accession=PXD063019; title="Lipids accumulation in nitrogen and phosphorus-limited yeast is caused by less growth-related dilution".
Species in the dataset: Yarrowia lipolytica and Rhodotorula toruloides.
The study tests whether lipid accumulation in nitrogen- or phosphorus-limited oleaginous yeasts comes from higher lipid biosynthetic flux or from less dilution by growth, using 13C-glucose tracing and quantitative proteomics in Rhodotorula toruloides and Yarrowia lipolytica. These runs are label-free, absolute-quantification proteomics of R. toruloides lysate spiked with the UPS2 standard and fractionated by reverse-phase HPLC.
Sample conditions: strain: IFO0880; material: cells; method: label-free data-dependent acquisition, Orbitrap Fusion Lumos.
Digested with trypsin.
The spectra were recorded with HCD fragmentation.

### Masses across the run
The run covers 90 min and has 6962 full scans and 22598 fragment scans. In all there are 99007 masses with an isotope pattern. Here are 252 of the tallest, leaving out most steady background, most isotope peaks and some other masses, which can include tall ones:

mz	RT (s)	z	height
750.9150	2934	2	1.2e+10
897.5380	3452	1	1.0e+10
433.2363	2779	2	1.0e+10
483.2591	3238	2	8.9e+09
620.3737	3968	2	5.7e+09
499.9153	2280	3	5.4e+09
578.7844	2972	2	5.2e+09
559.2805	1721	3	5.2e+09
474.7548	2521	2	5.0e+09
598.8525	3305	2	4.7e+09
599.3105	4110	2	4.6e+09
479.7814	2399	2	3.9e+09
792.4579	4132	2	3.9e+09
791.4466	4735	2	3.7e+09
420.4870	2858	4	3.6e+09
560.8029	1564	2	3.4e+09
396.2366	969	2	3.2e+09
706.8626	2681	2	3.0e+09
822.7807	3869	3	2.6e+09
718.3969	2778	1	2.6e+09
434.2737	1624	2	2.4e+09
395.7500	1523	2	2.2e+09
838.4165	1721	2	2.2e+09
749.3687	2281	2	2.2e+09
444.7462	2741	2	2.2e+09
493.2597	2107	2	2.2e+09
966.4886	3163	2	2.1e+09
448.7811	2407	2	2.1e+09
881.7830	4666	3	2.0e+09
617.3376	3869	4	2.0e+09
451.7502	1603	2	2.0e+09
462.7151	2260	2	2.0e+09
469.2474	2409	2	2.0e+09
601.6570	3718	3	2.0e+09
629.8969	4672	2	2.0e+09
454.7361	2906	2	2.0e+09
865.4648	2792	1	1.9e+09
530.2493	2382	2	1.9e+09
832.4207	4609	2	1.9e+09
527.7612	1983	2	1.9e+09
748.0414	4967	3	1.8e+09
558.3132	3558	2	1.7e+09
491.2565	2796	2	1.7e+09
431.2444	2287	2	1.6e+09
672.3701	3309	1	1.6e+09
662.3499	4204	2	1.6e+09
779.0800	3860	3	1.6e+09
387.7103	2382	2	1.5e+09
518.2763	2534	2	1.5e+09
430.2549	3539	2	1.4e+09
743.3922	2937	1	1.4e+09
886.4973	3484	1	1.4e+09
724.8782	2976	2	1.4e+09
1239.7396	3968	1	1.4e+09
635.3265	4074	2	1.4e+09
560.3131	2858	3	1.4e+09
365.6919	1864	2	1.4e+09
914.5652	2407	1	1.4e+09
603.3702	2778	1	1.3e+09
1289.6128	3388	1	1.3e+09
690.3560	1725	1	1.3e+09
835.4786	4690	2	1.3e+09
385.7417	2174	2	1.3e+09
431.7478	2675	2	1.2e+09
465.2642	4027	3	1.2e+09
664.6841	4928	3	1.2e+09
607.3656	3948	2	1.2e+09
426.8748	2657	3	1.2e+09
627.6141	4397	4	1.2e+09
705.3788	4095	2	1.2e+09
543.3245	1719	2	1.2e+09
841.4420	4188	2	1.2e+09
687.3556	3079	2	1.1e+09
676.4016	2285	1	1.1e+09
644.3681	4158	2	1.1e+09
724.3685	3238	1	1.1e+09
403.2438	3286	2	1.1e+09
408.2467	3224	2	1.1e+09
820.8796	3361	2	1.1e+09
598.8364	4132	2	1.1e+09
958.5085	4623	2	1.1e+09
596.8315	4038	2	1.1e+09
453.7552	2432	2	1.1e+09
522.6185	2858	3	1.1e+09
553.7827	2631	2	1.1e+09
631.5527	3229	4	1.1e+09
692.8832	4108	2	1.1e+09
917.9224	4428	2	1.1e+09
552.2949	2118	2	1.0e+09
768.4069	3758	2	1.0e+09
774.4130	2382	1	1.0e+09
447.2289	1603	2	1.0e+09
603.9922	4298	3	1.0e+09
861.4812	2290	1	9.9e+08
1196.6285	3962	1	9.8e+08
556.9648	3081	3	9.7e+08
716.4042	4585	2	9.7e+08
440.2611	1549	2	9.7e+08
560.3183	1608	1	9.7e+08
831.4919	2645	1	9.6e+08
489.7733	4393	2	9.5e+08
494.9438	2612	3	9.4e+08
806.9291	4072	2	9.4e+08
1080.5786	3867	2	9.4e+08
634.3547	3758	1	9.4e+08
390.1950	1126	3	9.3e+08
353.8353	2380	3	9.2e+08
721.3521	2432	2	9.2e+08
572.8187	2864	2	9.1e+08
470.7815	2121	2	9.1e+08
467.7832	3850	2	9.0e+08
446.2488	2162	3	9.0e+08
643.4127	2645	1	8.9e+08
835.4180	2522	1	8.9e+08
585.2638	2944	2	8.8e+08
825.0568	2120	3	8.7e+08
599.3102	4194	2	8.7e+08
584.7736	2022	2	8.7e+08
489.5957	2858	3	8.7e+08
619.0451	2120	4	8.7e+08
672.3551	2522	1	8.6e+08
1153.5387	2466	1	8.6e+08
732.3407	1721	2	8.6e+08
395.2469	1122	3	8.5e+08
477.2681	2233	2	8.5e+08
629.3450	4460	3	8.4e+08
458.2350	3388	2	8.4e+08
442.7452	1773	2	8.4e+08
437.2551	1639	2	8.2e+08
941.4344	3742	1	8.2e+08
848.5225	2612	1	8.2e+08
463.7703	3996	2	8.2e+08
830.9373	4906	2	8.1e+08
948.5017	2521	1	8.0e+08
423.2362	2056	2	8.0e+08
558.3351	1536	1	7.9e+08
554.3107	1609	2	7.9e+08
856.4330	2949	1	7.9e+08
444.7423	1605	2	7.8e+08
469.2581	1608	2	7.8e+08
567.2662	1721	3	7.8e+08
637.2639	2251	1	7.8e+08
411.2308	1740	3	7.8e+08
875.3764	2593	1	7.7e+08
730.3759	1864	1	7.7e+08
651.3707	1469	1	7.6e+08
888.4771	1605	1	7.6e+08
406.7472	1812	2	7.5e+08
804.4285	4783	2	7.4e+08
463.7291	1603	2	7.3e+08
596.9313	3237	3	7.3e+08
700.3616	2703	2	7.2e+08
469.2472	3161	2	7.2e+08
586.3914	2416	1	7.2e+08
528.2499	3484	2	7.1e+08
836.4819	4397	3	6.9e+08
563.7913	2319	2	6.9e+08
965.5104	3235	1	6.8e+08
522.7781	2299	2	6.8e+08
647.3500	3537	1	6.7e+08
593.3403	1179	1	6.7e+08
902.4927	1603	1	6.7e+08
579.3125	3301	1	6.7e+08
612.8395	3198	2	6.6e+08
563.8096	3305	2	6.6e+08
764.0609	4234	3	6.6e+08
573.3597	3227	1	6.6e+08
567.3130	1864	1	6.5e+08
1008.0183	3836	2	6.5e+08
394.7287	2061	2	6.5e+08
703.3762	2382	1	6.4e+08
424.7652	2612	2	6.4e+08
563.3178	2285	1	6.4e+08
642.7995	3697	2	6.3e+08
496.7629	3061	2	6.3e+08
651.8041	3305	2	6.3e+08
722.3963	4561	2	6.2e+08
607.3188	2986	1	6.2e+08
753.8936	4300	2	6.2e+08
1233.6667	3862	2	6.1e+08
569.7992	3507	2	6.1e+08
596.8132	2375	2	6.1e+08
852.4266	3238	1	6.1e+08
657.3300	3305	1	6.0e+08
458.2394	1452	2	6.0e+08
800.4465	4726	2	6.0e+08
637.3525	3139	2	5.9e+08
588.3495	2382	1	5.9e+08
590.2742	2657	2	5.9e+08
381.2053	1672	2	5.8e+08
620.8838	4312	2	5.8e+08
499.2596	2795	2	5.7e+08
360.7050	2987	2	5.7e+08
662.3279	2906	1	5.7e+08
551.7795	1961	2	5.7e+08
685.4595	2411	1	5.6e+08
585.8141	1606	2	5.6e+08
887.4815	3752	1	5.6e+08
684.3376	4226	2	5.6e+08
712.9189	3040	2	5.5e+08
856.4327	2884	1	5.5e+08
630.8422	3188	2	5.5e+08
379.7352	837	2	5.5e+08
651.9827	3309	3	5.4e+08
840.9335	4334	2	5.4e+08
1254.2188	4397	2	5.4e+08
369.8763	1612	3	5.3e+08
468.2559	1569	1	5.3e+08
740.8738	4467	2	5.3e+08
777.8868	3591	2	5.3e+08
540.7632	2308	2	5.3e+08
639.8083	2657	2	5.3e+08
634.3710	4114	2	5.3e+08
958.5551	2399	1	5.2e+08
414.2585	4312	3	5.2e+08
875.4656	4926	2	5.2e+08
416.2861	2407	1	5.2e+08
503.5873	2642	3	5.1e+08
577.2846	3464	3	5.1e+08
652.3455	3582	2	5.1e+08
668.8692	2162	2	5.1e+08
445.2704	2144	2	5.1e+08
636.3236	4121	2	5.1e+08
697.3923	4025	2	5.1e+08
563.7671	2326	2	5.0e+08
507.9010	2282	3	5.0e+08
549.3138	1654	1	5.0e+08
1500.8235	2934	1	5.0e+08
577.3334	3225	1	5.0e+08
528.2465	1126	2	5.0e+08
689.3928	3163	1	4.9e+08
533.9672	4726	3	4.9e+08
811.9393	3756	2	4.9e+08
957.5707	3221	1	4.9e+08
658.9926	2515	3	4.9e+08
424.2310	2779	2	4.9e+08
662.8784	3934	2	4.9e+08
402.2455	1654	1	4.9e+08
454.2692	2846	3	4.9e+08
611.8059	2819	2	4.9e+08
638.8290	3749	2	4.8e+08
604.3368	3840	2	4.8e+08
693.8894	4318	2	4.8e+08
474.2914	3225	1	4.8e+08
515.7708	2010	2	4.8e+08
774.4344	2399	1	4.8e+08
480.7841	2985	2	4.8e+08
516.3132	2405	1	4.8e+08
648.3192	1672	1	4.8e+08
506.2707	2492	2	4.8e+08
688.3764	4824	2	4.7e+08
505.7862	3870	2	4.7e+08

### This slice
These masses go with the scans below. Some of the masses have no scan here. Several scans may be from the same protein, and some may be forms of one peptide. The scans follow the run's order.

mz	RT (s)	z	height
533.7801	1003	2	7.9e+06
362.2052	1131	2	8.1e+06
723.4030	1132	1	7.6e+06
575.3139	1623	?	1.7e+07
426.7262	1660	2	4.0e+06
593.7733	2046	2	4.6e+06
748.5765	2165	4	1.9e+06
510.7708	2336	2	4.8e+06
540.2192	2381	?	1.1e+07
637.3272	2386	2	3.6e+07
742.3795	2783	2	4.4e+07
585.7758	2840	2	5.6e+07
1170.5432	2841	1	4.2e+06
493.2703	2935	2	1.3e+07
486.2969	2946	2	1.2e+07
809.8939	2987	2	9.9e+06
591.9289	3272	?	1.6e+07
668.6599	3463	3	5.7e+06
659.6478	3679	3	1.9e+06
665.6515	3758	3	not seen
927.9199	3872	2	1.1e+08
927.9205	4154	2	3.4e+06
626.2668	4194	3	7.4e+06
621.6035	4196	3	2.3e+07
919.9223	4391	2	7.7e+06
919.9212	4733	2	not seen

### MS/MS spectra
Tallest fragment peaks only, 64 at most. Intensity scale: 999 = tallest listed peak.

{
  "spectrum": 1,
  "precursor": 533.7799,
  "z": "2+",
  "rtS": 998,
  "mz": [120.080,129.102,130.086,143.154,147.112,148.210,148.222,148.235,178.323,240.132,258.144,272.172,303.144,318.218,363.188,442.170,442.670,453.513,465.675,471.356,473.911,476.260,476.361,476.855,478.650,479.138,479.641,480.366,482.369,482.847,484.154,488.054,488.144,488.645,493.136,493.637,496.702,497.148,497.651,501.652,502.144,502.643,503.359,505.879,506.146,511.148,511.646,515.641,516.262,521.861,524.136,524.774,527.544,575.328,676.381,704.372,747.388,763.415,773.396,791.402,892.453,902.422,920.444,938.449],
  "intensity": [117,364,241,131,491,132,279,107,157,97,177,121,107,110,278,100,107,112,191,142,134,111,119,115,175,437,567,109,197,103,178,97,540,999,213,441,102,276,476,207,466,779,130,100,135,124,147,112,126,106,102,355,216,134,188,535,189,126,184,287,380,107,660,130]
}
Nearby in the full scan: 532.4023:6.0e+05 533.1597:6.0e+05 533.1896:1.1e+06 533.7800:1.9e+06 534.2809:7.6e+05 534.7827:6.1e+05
Annotated peaks:
- 129.102: y1-H2O
- 130.086: y1-NH3
- 147.112: y1
- 258.144: y2-H2O
- 303.144: b2-NH3
- 363.188: y3
- 476.260: b4
- 524.774: precursor-H2O++
- 575.328: b5
- 704.372: b6
- 747.388: y7
- 773.396: b7-H2O
- 791.402: b7
- 892.453: a8
- 920.444: b8
Plausible peptides:
- YRGVVESEK (90%)

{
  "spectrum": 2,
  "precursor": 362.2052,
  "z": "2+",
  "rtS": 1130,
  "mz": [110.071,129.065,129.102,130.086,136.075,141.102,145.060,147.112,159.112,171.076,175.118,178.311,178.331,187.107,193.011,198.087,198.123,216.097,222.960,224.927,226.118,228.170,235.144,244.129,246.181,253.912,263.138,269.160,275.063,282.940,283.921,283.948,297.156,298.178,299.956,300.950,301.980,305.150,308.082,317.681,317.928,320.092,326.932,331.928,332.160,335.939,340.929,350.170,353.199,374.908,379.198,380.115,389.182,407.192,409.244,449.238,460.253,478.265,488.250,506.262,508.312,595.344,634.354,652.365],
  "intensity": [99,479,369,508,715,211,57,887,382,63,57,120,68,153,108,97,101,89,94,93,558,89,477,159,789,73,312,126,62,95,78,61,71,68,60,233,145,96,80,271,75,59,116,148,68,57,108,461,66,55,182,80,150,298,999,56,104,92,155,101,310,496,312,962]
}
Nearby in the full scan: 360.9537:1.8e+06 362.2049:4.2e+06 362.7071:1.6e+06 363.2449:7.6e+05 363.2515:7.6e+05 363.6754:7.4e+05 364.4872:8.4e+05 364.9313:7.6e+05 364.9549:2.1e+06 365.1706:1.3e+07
Annotated peaks:
- 129.065: b2
- 129.102: y1-H2O
- 130.086: y1-NH3
- 136.075: Imm-Y
- 145.060: int. GS
- 147.112: y1
- 159.112: int. SV-CO
- 187.107: int. SV
- 198.087: b3-H2O
- 216.097: b3
- 226.118: int. GSV-H2O
- 228.170: y2-H2O
- 235.144: int. VY-CO
- 244.129: int. GSV
- 246.181: y2
- 263.138: int. VY
- 297.156: b4-H2O
- 298.178: y5++
- 317.681: y6-H2O++
- 332.160: int. SVY-H2O
- 350.170: int. SVY
- 353.199: precursor-H2O++
- 407.192: int. GSVY
- 409.244: y3
- 449.238: int. SVYV
- 508.312: y4
- 595.344: y5
- 634.354: y6-H2O
- 652.365: y6
Plausible peptides:
- AGSVYVK (95%)

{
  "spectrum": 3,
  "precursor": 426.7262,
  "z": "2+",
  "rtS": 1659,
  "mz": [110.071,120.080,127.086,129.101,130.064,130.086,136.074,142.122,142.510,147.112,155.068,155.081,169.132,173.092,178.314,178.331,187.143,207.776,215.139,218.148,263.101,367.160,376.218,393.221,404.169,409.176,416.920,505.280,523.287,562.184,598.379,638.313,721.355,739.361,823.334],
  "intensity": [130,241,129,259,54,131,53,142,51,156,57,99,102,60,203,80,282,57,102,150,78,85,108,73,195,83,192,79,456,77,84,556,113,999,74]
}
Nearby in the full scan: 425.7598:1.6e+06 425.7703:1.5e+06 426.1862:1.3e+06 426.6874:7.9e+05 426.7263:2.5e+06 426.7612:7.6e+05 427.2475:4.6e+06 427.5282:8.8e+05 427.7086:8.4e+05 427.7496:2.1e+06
Annotated peaks:
- 120.080: Imm-F
- 129.101: y1-H2O
- 130.086: y1-NH3
- 147.112: y1
- 155.081: int. TA-H2O
- 173.092: int. TA
- 187.143: a2
- 215.139: b2
- 218.148: y2
- 263.101: int. DF
- 376.218: y4
- 505.280: y5-H2O
- 523.287: y5
- 638.313: y6
- 721.355: y7-H2O
- 739.361: y7
Plausible peptides:
- ITDFGTAK (99%)

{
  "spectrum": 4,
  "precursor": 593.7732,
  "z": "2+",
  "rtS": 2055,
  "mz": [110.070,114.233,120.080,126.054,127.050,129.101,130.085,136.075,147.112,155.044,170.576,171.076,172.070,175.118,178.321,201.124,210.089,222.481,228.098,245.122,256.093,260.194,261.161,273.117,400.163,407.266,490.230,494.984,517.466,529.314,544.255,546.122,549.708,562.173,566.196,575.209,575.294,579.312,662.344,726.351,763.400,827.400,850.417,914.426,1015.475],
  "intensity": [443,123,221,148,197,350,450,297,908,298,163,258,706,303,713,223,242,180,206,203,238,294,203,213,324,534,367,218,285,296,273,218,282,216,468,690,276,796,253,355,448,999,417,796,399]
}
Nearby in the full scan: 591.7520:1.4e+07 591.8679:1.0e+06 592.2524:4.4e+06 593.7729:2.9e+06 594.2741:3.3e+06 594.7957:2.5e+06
Annotated peaks:
- 120.080: Imm-F
- 129.101: y1-H2O
- 130.085: y1-NH3
- 147.112: y1
- 155.044: b2-NH3
- 172.070: b2
- 245.122: a3
- 256.093: b3-NH3
- 260.194: y2
- 261.161: int. FI
- 273.117: b3
- 407.266: y3
- 579.312: y5
- 726.351: y6
- 763.400: y7-CH4SO
- 827.400: y7
- 914.426: y8
- 1015.475: y9
Plausible peptides:
- GNTSTM[Oxidation]GN[Deamidated]FIK (98%)

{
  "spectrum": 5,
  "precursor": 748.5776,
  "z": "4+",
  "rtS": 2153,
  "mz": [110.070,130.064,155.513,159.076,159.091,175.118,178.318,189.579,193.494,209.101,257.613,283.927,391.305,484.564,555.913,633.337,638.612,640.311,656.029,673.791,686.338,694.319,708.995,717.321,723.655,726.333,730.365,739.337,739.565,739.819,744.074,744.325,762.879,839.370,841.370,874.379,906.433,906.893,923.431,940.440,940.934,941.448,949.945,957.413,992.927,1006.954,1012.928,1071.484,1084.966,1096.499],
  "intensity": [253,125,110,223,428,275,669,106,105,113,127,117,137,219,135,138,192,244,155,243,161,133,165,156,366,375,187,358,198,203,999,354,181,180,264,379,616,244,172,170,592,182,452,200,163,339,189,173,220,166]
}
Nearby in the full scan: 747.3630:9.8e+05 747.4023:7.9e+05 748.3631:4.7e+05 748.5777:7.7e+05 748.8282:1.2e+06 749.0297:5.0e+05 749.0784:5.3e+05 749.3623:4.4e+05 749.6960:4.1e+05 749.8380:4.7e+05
Annotated peaks:
- 110.070: Imm-H
- 159.076: int. SA
- 175.118: y1
- 484.564: y12+++
- 638.612: y16+++
- 640.311: y5
- 673.791: y24++++
- 694.319: b7
- 723.655: y19+++
- 726.333: y12++
- 744.074: precursor-H2O++++
- 744.325: precursor-NH3++++
- 841.370: y14++
- 874.379: y23+++
- 906.893: y15++
- 957.413: y16++
- 992.927: y17++
- 1012.928: b19++
- 1084.966: y19++
- 1096.499: y9
Plausible peptides:
- EAVAHADEPSATMDDHFAEAQQHQAER (90%)

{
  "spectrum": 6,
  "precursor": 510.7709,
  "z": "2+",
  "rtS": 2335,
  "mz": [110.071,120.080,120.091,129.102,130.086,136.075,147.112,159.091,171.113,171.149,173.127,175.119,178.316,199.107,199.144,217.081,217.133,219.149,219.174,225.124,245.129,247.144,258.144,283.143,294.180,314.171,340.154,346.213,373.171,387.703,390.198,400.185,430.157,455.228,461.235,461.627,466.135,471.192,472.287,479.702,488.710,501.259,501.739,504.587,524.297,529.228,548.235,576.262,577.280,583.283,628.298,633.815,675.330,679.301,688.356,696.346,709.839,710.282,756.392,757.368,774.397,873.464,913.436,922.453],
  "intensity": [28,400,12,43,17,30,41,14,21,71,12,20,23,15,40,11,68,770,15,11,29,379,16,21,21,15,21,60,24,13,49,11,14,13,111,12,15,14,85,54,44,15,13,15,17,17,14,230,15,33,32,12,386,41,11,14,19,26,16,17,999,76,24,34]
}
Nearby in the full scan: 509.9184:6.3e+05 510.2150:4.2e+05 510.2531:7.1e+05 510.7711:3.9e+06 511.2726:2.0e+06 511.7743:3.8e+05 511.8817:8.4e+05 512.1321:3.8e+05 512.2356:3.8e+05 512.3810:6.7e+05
Annotated peaks:
- 120.080: Imm-F
- 129.102: y1-H2O
- 130.086: y1-NH3
- 147.112: y1
- 171.149: int. VV-CO
- 199.144: int. VV
- 219.149: a2
- 247.144: b2
- 258.144: y2-H2O
- 314.171: int. VVD
- 346.213: b3
- 373.171: y3-NH3
- 387.703: y7++
- 390.198: y3
- 400.185: int. VDAN
- 430.157: int. DANE
- 461.235: y4
- 576.262: y5
- 675.330: y6
- 756.392: y7-H2O
- 757.368: y7-NH3
- 774.397: y7
- 873.464: y8
Plausible peptides:
- FVVVDANEK (99%)

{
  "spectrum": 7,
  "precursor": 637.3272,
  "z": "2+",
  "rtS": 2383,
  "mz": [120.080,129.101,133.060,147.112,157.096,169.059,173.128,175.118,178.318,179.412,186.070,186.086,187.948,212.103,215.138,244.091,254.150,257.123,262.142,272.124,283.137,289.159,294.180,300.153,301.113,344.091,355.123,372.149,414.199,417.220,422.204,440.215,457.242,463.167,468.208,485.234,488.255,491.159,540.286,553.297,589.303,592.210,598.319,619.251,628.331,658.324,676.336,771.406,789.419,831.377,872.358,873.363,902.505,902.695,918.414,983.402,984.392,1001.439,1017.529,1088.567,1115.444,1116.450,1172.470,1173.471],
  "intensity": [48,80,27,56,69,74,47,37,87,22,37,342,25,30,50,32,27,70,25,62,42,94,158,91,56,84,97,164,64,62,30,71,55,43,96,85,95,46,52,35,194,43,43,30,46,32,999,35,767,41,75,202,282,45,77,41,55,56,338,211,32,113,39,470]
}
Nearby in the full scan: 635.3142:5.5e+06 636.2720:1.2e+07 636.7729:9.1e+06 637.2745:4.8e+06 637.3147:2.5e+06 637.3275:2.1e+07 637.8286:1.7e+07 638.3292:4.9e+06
Annotated peaks:
- 169.059: b2-NH3
- 175.118: y1
- 186.086: b2
- 257.123: b3
- 289.159: y3
- 300.153: int. ADL
- 301.113: int. NAD
- 355.123: b4-NH3
- 372.149: b4
- 414.199: int. NADL
- 417.220: y4
- 457.242: a5
- 468.208: b5-NH3
- 485.234: b5
- 488.255: y5
- 589.303: y6
- 598.319: b6
- 658.324: y7-H2O
- 676.336: y7
- 771.406: y8-H2O
- 789.419: y8
- 902.505: y9
- 1017.529: y10
- 1088.567: y11
Plausible peptides:
- ANADLLSTAQGGR (99%)

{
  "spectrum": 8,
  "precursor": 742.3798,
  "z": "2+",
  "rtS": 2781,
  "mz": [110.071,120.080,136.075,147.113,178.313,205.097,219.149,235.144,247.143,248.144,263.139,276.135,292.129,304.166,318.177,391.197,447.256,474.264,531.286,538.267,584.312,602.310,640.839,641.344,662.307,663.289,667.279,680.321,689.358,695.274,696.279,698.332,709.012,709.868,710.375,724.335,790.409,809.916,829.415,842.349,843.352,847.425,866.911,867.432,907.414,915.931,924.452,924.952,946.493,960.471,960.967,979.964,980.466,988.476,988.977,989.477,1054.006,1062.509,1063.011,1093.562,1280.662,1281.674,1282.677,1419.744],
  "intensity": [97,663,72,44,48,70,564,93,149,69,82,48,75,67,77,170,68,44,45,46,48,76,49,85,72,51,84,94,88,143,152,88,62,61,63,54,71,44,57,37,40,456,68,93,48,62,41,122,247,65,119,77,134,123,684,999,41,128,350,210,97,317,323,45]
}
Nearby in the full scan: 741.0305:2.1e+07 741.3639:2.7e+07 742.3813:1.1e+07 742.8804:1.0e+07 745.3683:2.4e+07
Annotated peaks:
- 120.080: Imm-F
- 136.075: Imm-Y
- 147.113: y1
- 235.144: a2
- 263.139: b2
- 304.166: int. FVG
- 318.177: y4
- 391.197: b3
- 474.264: y6
- 531.286: y7
- 538.267: b4
- 602.310: y14-H2O++
- 689.358: y9
- 790.409: y10
- 829.415: y11-H2O
- 847.425: y11
- 946.493: y12
- 1093.562: y13
Plausible peptides:
- VYQFVGTGTGGVGGGK (99%)

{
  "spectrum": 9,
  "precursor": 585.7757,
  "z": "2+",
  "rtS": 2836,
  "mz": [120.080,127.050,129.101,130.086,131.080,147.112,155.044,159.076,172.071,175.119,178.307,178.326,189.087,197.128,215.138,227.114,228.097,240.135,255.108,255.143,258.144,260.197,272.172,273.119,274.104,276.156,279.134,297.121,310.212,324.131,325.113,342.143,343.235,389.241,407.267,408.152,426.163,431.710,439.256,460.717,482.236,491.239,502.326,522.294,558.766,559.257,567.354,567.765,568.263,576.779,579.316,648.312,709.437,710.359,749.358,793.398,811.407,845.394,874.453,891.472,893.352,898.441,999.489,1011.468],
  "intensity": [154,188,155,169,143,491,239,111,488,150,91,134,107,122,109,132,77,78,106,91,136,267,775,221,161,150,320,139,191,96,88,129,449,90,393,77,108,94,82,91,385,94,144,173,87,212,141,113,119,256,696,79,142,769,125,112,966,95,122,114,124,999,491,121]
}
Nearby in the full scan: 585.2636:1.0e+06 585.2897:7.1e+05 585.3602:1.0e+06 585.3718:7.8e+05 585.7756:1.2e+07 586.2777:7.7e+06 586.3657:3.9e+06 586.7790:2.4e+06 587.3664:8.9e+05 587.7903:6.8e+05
Compared with scan 4, the neutral mass is about 15.99 Da lighter. Recurring here: that scan's b2, b3, y1, y2, y3 and y5. Moved by the same mass: that scan's y6 to 710.359, y7 to 811.407, y8 to 898.441, y9 to 999.489.
Annotated peaks:
- 120.080: Imm-F
- 129.101: y1-H2O
- 130.086: y1-NH3
- 147.112: y1
- 155.044: b2-NH3
- 172.071: b2
- 189.087: int. TS
- 255.108: b3-H2O
- 260.197: y2
- 273.119: b3
- 342.143: b4-H2O
- 407.267: y3
- 491.239: y9-H2O++
- 522.294: y4
- 576.779: precursor-H2O++
- 579.316: y5
- 710.359: y6
- 793.398: y7-H2O
- 811.407: y7
- 893.352: b9-H2O
- 898.441: y8
- 999.489: y9
Plausible peptides:
- GNTSTMGN[Deamidated]FIK (99%)

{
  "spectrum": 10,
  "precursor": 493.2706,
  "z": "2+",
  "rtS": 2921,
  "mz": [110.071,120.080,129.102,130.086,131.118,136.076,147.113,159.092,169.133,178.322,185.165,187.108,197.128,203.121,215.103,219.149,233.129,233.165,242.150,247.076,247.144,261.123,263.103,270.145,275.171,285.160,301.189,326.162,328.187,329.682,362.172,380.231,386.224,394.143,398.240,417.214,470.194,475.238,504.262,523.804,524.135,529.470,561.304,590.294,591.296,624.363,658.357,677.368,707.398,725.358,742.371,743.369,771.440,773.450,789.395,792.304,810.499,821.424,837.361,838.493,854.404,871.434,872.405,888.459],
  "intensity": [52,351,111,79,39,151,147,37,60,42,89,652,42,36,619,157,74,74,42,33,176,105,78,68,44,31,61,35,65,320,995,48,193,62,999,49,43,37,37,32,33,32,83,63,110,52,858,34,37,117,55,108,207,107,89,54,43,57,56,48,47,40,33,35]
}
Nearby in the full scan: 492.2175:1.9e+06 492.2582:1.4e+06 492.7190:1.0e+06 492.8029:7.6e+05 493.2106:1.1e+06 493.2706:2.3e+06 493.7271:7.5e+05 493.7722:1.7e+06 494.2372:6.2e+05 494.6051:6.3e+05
Annotated peaks:
- 129.102: y1-H2O
- 130.086: y1-NH3
- 136.076: Imm-Y
- 147.113: y1
- 187.108: a2
- 215.103: b2
- 233.129: int. PY-CO
- 261.123: int. PY
- 301.189: y3
- 328.187: b3
- 329.682: y6++
- 380.231: y4-H2O
- 386.224: y7++
- 398.240: y4
- 561.304: y5
- 658.357: y6
- 771.440: y7
- 821.424: b8-H2O
Plausible peptides:
- DVLPYPPGK (99%)

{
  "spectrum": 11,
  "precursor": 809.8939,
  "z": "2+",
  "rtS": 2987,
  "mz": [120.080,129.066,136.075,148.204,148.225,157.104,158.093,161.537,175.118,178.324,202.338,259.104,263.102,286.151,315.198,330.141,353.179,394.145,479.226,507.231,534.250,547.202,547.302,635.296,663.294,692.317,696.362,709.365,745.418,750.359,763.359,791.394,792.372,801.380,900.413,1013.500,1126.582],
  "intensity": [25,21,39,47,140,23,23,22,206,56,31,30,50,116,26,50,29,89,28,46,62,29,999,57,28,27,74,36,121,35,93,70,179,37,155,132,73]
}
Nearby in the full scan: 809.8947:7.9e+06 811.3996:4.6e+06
Annotated peaks:
- 136.075: Imm-Y
- 158.093: y1-NH3
- 175.118: y1
- 259.104: b3
- 330.141: b4
- 534.250: y4
- 635.296: y5
- 709.365: y12++
- 763.359: y6
- 801.380: precursor-NH3++
- 900.413: y7
- 1013.500: y8
- 1126.582: y9
Plausible peptides:
- NSGAYLLHQTPMMR (50%)
- NSGAYLIHQTPMMR (50%)
Leucine and isoleucine cannot be told apart here.

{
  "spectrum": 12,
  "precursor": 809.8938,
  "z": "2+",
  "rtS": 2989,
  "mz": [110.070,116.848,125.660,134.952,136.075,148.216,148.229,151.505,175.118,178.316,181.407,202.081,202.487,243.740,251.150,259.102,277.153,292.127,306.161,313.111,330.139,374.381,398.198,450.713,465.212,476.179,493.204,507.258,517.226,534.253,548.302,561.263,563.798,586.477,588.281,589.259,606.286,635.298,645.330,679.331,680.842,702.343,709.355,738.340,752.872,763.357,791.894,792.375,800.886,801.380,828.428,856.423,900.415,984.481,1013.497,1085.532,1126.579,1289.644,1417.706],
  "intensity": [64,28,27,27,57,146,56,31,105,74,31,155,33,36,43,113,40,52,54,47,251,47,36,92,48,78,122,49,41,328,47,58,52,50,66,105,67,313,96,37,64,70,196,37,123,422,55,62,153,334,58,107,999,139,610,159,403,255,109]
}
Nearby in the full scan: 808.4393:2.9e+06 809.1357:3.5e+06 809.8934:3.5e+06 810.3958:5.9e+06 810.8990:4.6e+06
Annotated peaks:
- 110.070: Imm-H
- 136.075: Imm-Y
- 175.118: y1
- 202.081: b2
- 251.150: int. LH
- 259.102: b3
- 277.153: int. YL
- 292.127: int. GAY
- 306.161: y2
- 313.111: b4-NH3
- 330.139: b4
- 450.713: y7++
- 476.179: b5-NH3
- 493.204: b5
- 507.258: y8++
- 517.226: y4-NH3
- 534.253: y4
- 563.798: y9++
- 588.281: b6-H2O
- 589.259: b6-NH3
- 606.286: b6
- 635.298: y5
- 645.330: y10++
- 680.842: y11++
- 702.343: b7-NH3
- 709.355: y12++
- 752.872: y13++
- 763.357: y6
- 800.886: precursor-H2O++
- 801.380: precursor-NH3++
- 828.428: a8
- 856.423: b8
- 900.415: y7
- 984.481: b9
- 1013.497: y8
- 1085.532: b10
- 1126.579: y9
- 1289.644: y10
- 1417.706: y12
Plausible peptides:
- NSGAYLLHQTPMMR (50%)
- NSGAYLIHQTPMMR (50%)
Leucine and isoleucine cannot be told apart here.

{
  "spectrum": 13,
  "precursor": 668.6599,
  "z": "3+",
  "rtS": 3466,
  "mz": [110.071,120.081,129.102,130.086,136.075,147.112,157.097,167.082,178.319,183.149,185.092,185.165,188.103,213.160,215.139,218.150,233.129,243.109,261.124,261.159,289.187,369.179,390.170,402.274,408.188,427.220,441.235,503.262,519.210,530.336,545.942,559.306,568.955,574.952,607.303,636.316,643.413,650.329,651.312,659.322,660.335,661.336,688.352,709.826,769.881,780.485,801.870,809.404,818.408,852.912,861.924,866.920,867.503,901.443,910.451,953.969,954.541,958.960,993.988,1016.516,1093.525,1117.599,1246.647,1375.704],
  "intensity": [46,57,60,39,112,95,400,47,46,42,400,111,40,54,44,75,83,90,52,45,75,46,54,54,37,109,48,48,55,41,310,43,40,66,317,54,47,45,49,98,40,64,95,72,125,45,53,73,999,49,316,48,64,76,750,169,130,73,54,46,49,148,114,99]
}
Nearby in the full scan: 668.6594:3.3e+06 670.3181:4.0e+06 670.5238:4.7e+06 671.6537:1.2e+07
Annotated peaks:
- 110.071: Imm-H
- 129.102: y1-H2O
- 130.086: y1-NH3
- 136.075: Imm-Y
- 147.112: y1
- 157.097: a2
- 167.082: b2-H2O
- 185.092: b2
- 218.150: y2
- 233.129: int. PY-CO
- 261.124: int. PY
- 289.187: y3
- 369.179: b4
- 390.170: int. PYE
- 402.274: y4
- 519.210: int. PYEE
- 530.336: y5
- 559.306: y10++
- 574.952: y15+++
- 607.303: y16+++
- 636.316: y17+++
- 643.413: y6
- 688.352: y12++
- 769.881: y13++
- 780.485: y7
- 801.870: b14++
- 809.404: y14-H2O++
- 818.408: y14++
- 852.912: y15-H2O++
- 861.924: y15++
- 867.503: y8
- 901.443: y16-H2O++
- 910.451: y16++
- 953.969: y17++
- 954.541: y9
- 1117.599: y10
- 1246.647: y11
- 1375.704: y12
Plausible peptides:
- PSPSPYEEYSSHLQLAAK (99%)

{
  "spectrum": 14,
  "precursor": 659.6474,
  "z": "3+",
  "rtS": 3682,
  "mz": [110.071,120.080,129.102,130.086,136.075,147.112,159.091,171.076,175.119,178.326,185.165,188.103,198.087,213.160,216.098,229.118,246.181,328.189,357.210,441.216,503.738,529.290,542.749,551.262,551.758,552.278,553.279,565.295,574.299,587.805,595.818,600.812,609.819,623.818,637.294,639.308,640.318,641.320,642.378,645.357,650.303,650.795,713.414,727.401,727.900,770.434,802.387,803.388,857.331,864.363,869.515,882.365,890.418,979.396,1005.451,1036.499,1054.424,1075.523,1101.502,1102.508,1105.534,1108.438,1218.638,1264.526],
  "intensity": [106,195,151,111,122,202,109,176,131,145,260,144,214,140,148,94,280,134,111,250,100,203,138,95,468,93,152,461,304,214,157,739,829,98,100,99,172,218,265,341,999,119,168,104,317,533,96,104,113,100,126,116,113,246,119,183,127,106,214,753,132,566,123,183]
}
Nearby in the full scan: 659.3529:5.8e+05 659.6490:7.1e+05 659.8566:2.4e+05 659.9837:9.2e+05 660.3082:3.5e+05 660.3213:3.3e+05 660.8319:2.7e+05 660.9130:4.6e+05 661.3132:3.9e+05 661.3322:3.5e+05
Annotated peaks:
- 136.075: Imm-Y
- 175.119: y1
- 357.210: b6++
- 529.290: b4
- 637.294: y5-NH3
- 642.378: b5
- 713.414: b6
- 770.434: b7
- 864.363: y6-H2O
- 979.396: y7
- 1108.438: y8
- 1264.526: y10
Plausible peptides:
- RMLQLAGVED[Dehydrated]C[Nethylmaleimide]YTQSR (55%)
- RMLQLAGVEDC[Nethylmaleimide]YT[Dehydrated]QSR (20%)
- RMLQLAGVEDC[Nethylmaleimide]YTQS[Dehydrated]R (10%)
Positional isomers that this scan does not fully resolve.

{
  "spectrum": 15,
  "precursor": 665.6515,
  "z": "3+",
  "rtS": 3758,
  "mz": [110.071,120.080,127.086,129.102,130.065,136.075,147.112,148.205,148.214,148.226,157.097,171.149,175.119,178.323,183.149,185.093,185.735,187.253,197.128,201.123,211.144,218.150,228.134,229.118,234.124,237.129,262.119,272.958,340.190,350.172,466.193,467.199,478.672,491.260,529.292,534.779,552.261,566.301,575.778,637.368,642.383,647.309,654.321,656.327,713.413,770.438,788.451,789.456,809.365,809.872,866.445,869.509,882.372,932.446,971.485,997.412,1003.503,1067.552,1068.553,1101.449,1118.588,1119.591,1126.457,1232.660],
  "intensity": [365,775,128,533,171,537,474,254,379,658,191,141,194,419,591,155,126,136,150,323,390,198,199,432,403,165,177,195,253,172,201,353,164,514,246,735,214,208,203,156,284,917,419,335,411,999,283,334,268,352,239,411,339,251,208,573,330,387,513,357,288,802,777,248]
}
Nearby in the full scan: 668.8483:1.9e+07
Annotated peaks:
- 136.075: Imm-Y
- 175.119: y1
- 201.123: b3++
- 228.134: int. AGV
- 237.129: y4-H2O++
- 491.260: y4
- 529.292: b4
- 642.383: b5
- 654.321: y5
- 713.413: b6
- 770.438: b7
- 869.509: b8
- 882.372: y6
- 997.412: y7
- 1126.457: y8
Plausible peptides:
- RMLQLAGVEDC[Nethylmaleimide]YTQSR (99%)

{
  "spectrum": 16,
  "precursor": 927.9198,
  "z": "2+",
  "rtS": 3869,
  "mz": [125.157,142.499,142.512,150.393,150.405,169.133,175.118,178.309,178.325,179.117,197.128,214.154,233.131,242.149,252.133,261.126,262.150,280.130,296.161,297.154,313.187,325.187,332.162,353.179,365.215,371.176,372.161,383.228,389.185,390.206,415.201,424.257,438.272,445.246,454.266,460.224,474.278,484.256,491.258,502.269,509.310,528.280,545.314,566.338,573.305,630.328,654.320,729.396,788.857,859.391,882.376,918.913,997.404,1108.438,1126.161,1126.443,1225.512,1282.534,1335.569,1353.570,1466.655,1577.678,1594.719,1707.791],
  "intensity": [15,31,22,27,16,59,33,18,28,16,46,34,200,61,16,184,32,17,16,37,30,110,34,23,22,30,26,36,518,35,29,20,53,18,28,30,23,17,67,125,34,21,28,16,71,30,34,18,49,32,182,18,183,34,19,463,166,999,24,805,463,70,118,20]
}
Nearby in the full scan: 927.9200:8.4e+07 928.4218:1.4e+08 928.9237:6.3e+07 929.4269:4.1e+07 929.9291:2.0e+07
Against scan 15, this peptide measures about 140.11 Da lighter. Recurring here: scan 15's y1, y4, y5, y6, y7 and y8. Moved by the same mass: scan 15's b4 to 389.185 (b3 here), b5 to 502.269 (b4 here), b6 to 573.305 (b5 here), b7 to 630.328 (b6 here), b8 to 729.396 (b7 here).
Annotated peaks:
- 175.118: y1
- 197.128: b2-CH4SO
- 214.154: int. LQ-CO
- 233.131: a2
- 242.149: int. LQ
- 261.126: b2
- 262.150: y2
- 313.187: int. QLA
- 325.187: b3-CH4SO
- 371.176: b3-H2O
- 372.161: b3-NH3
- 389.185: b3
- 390.206: y3
- 438.272: b4-CH4SO
- 484.256: b4-H2O
- 491.258: y4
- 502.269: b4
- 509.310: b5-CH4SO
- 545.314: a5
- 573.305: b5
- 630.328: b6
- 654.320: y5
- 729.396: b7
- 788.857: y13-H2O++
- 882.376: y6
- 918.913: precursor-H2O++
- 997.404: y7
- 1108.438: y8-H2O
- 1126.443: y8
- 1225.512: y9
- 1282.534: y10
- 1335.569: y11-H2O
- 1353.570: y11
- 1466.655: y12
- 1577.678: y13-NH3
- 1594.719: y13
- 1707.791: y14
Plausible peptides:
- M[Oxidation]LQLAGVEDC[Nethylmaleimide]YTQSR (99%)

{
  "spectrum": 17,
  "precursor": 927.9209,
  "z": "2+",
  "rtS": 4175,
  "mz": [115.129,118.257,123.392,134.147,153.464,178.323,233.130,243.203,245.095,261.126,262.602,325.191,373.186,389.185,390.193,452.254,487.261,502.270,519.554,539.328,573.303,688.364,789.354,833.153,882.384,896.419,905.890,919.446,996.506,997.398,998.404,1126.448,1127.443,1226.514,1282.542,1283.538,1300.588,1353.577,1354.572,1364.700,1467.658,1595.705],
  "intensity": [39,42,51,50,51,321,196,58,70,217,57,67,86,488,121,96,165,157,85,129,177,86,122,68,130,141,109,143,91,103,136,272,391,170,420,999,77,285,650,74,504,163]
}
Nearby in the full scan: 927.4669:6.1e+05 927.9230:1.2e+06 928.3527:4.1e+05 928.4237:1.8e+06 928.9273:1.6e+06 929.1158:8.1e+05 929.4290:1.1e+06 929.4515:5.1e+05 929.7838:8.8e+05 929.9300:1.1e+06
Same precursor as scan 16, but 5 min later. Recurring here: that scan's b3, b4, b5, y6, y7, y8, y10 and y11.
Annotated peaks:
- 233.130: a2
- 261.126: b2
- 373.186: y3-NH3
- 389.185: b3
- 502.270: b4
- 573.303: b5
- 789.354: y13-NH3++
- 882.384: y6
- 997.398: y7
- 1126.448: y8
- 1282.542: y10
- 1300.588: b11-CH4SO
- 1353.577: y11
Plausible peptides:
- M[Oxidation]LQLAGVEDC[Nethylmaleimide]YTQSR (99%)

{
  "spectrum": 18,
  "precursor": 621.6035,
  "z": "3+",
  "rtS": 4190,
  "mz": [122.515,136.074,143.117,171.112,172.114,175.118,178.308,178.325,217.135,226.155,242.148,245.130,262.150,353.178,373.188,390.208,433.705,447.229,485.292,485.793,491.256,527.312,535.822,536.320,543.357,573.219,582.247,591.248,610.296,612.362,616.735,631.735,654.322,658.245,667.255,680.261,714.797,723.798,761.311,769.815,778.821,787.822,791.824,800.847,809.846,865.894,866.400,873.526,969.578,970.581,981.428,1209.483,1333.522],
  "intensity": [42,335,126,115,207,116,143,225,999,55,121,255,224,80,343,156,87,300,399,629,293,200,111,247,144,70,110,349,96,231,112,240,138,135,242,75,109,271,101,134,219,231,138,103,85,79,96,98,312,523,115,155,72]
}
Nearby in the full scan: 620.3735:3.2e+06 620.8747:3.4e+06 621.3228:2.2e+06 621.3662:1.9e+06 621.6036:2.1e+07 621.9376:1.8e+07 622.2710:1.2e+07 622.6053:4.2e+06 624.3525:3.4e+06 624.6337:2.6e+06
Compared with scan 16, this peptide measures about 7.96 Da heavier. The peaks in common include scan 16's y1, y2, y3, y4 and y5.
Annotated peaks:
- 136.074: Imm-Y
- 175.118: y1
- 217.135: a2
- 242.148: int. LAG
- 245.130: b2
- 262.150: y2
- 373.188: b3
- 390.208: y3
- 491.256: y4
- 654.322: y5
- 680.261: y11-H2O++
- 809.846: y13++
- 866.400: b8
- 981.428: b9
- 1209.483: b10
Plausible peptides:
- MLQLAGVEDC[Nethylmaleimide]YTQSR + an aluminium ion in place of three protons (+23.958 Da) (site open) (90%)

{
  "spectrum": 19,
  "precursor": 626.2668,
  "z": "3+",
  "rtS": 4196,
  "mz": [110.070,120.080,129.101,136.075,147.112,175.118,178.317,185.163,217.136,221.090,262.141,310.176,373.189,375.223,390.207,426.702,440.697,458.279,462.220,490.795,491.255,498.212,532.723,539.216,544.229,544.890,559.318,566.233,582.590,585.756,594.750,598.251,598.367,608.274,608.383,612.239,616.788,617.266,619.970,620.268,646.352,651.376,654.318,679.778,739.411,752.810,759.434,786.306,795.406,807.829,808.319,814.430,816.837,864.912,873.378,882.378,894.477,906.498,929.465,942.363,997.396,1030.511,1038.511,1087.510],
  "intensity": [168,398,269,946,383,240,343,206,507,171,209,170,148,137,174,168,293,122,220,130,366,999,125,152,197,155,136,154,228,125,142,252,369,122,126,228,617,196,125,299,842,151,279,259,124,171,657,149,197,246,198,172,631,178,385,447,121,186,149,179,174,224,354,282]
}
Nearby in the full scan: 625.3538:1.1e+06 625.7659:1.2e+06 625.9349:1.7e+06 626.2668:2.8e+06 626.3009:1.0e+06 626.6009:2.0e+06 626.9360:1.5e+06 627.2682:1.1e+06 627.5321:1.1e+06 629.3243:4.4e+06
Relative to scan 18, the neutral mass is about 13.99 Da heavier. Shared peaks include scan 18's b3, y1, y3, y4 and y5. Moved by the same mass, divided by the ion's charge: scan 18's y13++ to 816.837.
Annotated peaks:
- 136.075: Imm-Y
- 175.118: y1
- 217.136: a2
- 373.189: b3
- 390.207: y3
- 491.255: y4
- 544.890: y13+++
- 620.268: precursor-H2O+++
- 654.318: y5
- 752.810: y12++
- 807.829: y13-H2O++
- 808.319: y13-NH3++
- 816.837: y13++
- 873.378: y14++
- 882.378: y6
- 997.396: y7
Plausible peptides:
- MLQLAGVEDC[Nethylmaleimide]YTQSR, carrying a calcium ion in place of two protons (+37.947 Da) at an undetermined site (90%)

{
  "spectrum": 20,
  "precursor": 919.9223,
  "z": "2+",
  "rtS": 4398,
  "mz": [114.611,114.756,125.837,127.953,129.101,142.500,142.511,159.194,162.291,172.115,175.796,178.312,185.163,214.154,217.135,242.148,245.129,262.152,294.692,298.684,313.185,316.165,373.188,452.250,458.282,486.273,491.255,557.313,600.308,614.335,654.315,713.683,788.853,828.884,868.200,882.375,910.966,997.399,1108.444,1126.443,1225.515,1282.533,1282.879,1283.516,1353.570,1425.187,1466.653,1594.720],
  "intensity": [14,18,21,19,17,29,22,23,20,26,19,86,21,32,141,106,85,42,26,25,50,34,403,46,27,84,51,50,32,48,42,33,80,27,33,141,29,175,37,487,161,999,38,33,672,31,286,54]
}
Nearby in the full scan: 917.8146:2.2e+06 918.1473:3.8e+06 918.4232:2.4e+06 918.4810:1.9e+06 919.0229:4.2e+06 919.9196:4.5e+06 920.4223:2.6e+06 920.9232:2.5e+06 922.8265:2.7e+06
Compared with scan 16, this peptide measures about 16.00 Da lighter. Shared peaks include scan 16's y6, y7, y8, y9, y10, y11, y12 and y13. Moved by the same mass: that scan's b2 to 245.129, b3 to 373.188, b4 to 486.273, b5 to 557.313, b6 to 614.335.
Annotated peaks:
- 214.154: int. LQ-CO
- 217.135: a2
- 242.148: int. LQ
- 245.129: b2
- 262.152: y2
- 313.185: int. QLA
- 373.188: b3
- 486.273: b4
- 491.255: y4
- 557.313: b5
- 614.335: b6
- 654.315: y5
- 788.853: y13-H2O++
- 882.375: y6
- 997.399: y7
- 1108.444: y8-H2O
- 1126.443: y8
- 1225.515: y9
- 1282.533: y10
- 1353.570: y11
- 1466.653: y12
- 1594.720: y13
Plausible peptides:
- MLQLAGVEDC[Nethylmaleimide]YTQSR (99%)

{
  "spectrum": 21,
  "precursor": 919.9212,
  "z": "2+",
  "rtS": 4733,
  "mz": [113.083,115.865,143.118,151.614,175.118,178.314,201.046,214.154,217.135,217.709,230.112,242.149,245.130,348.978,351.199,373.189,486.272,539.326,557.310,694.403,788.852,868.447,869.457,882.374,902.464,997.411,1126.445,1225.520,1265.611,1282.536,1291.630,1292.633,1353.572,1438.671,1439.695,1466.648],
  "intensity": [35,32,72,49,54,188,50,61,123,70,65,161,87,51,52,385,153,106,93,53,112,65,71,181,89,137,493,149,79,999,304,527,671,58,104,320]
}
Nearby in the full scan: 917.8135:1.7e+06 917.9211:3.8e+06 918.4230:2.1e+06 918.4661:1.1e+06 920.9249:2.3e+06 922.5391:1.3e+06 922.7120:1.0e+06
Same precursor as scan 20, but 6 min later. Recurring here: that scan's b5, y6, y7, y8, y9, y10, y11 and y12.
Annotated peaks:
- 175.118: y1
- 214.154: int. LQ-CO
- 217.135: a2
- 230.112: int. TQ
- 242.149: int. LQ
- 245.130: b2
- 373.189: b3
- 486.272: b4
- 557.310: b5
- 788.852: y13-H2O++
- 882.374: y6
- 997.411: y7
- 1126.445: y8
- 1225.520: y9
- 1282.536: y10
- 1353.572: y11
- 1466.648: y12
Plausible peptides:
- MLQLAGVEDC[Nethylmaleimide]YTQSR (99%)

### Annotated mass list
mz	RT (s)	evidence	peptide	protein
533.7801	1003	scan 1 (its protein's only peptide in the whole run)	YRGVVESEK	RHTO0S11e04874g1_1 (A0A061BD38) (rests on one peptide)
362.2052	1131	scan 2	AGSVYVK	Small ribosomal subunit protein uS5 (A0A061AXW8)
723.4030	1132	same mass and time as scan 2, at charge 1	AGSVYVK	Small ribosomal subunit protein uS5 (A0A061AXW8)
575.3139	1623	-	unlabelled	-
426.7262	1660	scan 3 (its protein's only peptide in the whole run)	ITDFGTAK	non-specific serine/threonine protein kinase (A0A0K3CT02) (rests on one peptide)
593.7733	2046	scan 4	GNTSTM[Oxidation]GN[Deamidated]FIK	Small ribosomal subunit protein uS5 (A0A061AXW8)
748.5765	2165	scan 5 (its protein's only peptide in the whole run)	EAVAHADEPSATMDDHFAEAQQHQAER	Proteophosphoglycan ppg1 (A0A0K3C8M9) (rests on one peptide)
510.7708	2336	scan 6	FVVVDANEK	BY PROTMAP: gi|472586959|gb|EMS24458.1| vacuolar protein sorting protein DigA [Rhodosporidium toruloides NP11] gi|647394857|emb|CDR36091.1| RHTO0S01e14070g1_1 [Rhodosporidium toruloides] (A0A0K3CGV2)
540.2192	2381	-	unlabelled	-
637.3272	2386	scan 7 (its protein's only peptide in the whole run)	ANADLLSTAQGGR	BY PROTMAP: gi|472582342|gb|EMS20034.1| R3H domain containing protein [Rhodosporidium toruloides NP11] gi|647400247|emb|CDR45534.1| RHTO0S11e01728g1_1 [Rhodosporidium toruloides] (A0A0K3C7Q6) (rests on one peptide)
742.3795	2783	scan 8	VYQFVGTGTGGVGGGK	BY PROTMAP: gi|472586959|gb|EMS24458.1| vacuolar protein sorting protein DigA [Rhodosporidium toruloides NP11] gi|647394857|emb|CDR36091.1| RHTO0S01e14070g1_1 [Rhodosporidium toruloides] (A0A0K3CGV2)
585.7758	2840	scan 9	GNTSTMGN[Deamidated]FIK	Small ribosomal subunit protein uS5 (A0A061AXW8)
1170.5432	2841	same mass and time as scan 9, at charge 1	GNTSTMGN[Deamidated]FIK	Small ribosomal subunit protein uS5 (A0A061AXW8)
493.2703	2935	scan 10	DVLPYPPGK	DNA-directed RNA polymerase (A0A0K3CPA8)
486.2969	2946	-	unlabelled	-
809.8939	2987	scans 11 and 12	NSGAYLLHQTPMMR (I or L uncertain)	DNA-directed RNA polymerase (A0A0K3CPA8)
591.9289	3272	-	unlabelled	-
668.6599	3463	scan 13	PSPSPYEEYSSHLQLAAK	Small ribosomal subunit protein uS5 (A0A061AXW8)
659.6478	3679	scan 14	RMLQLAGVED[Dehydrated]C[Nethylmaleimide]YTQSR (site uncertain)	Small ribosomal subunit protein uS5 (A0A061AXW8)
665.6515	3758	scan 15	RMLQLAGVEDC[Nethylmaleimide]YTQSR	Small ribosomal subunit protein uS5 (A0A061AXW8)
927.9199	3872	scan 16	M[Oxidation]LQLAGVEDC[Nethylmaleimide]YTQSR	Small ribosomal subunit protein uS5 (A0A061AXW8)
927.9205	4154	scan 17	M[Oxidation]LQLAGVEDC[Nethylmaleimide]YTQSR	Small ribosomal subunit protein uS5 (A0A061AXW8)
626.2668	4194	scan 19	MLQLAGVEDC[Nethylmaleimide]YTQSR and a calcium ion in place of two protons (+37.947 Da), position not fixed by the fragments	Small ribosomal subunit protein uS5 (A0A061AXW8)
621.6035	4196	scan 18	MLQLAGVEDC[Nethylmaleimide]YTQSR with an aluminium ion in place of three protons (+23.958 Da) (unlocalised)	Small ribosomal subunit protein uS5 (A0A061AXW8)
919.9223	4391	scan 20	MLQLAGVEDC[Nethylmaleimide]YTQSR	Small ribosomal subunit protein uS5 (A0A061AXW8)
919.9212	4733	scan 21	MLQLAGVEDC[Nethylmaleimide]YTQSR	Small ribosomal subunit protein uS5 (A0A061AXW8)

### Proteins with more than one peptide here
- Scans 2, 4, 9, 13, 14, 15, 16, 17, 18, 19, 20 and 21: 5 peptides of Small ribosomal subunit protein uS5 (FGENESH: predicted gene_3.548, A0A061AXW8). These scans cover residues 165-171, 189-215 and 238-255 of its 258 residues.
- Scans 6 and 8: 2 peptides of BY PROTMAP: gi|472586959|gb|EMS24458.1| vacuolar protein sorting protein DigA [Rhodosporidium toruloides NP11] gi|647394857|emb|CDR36091.1| RHTO0S01e14070g1_1 [Rhodosporidium toruloides] (FGENESH: predicted gene_9.141, A0A0K3CGV2). These scans cover residues 286-301 and 944-952 of its 1140 residues.
- Scans 10, 11 and 12: 2 peptides of DNA-directed RNA polymerase (FGENESH: predicted gene_13.228, A0A0K3CPA8). These scans cover residues 643-656 and 1319-1327 of its 1343 residues.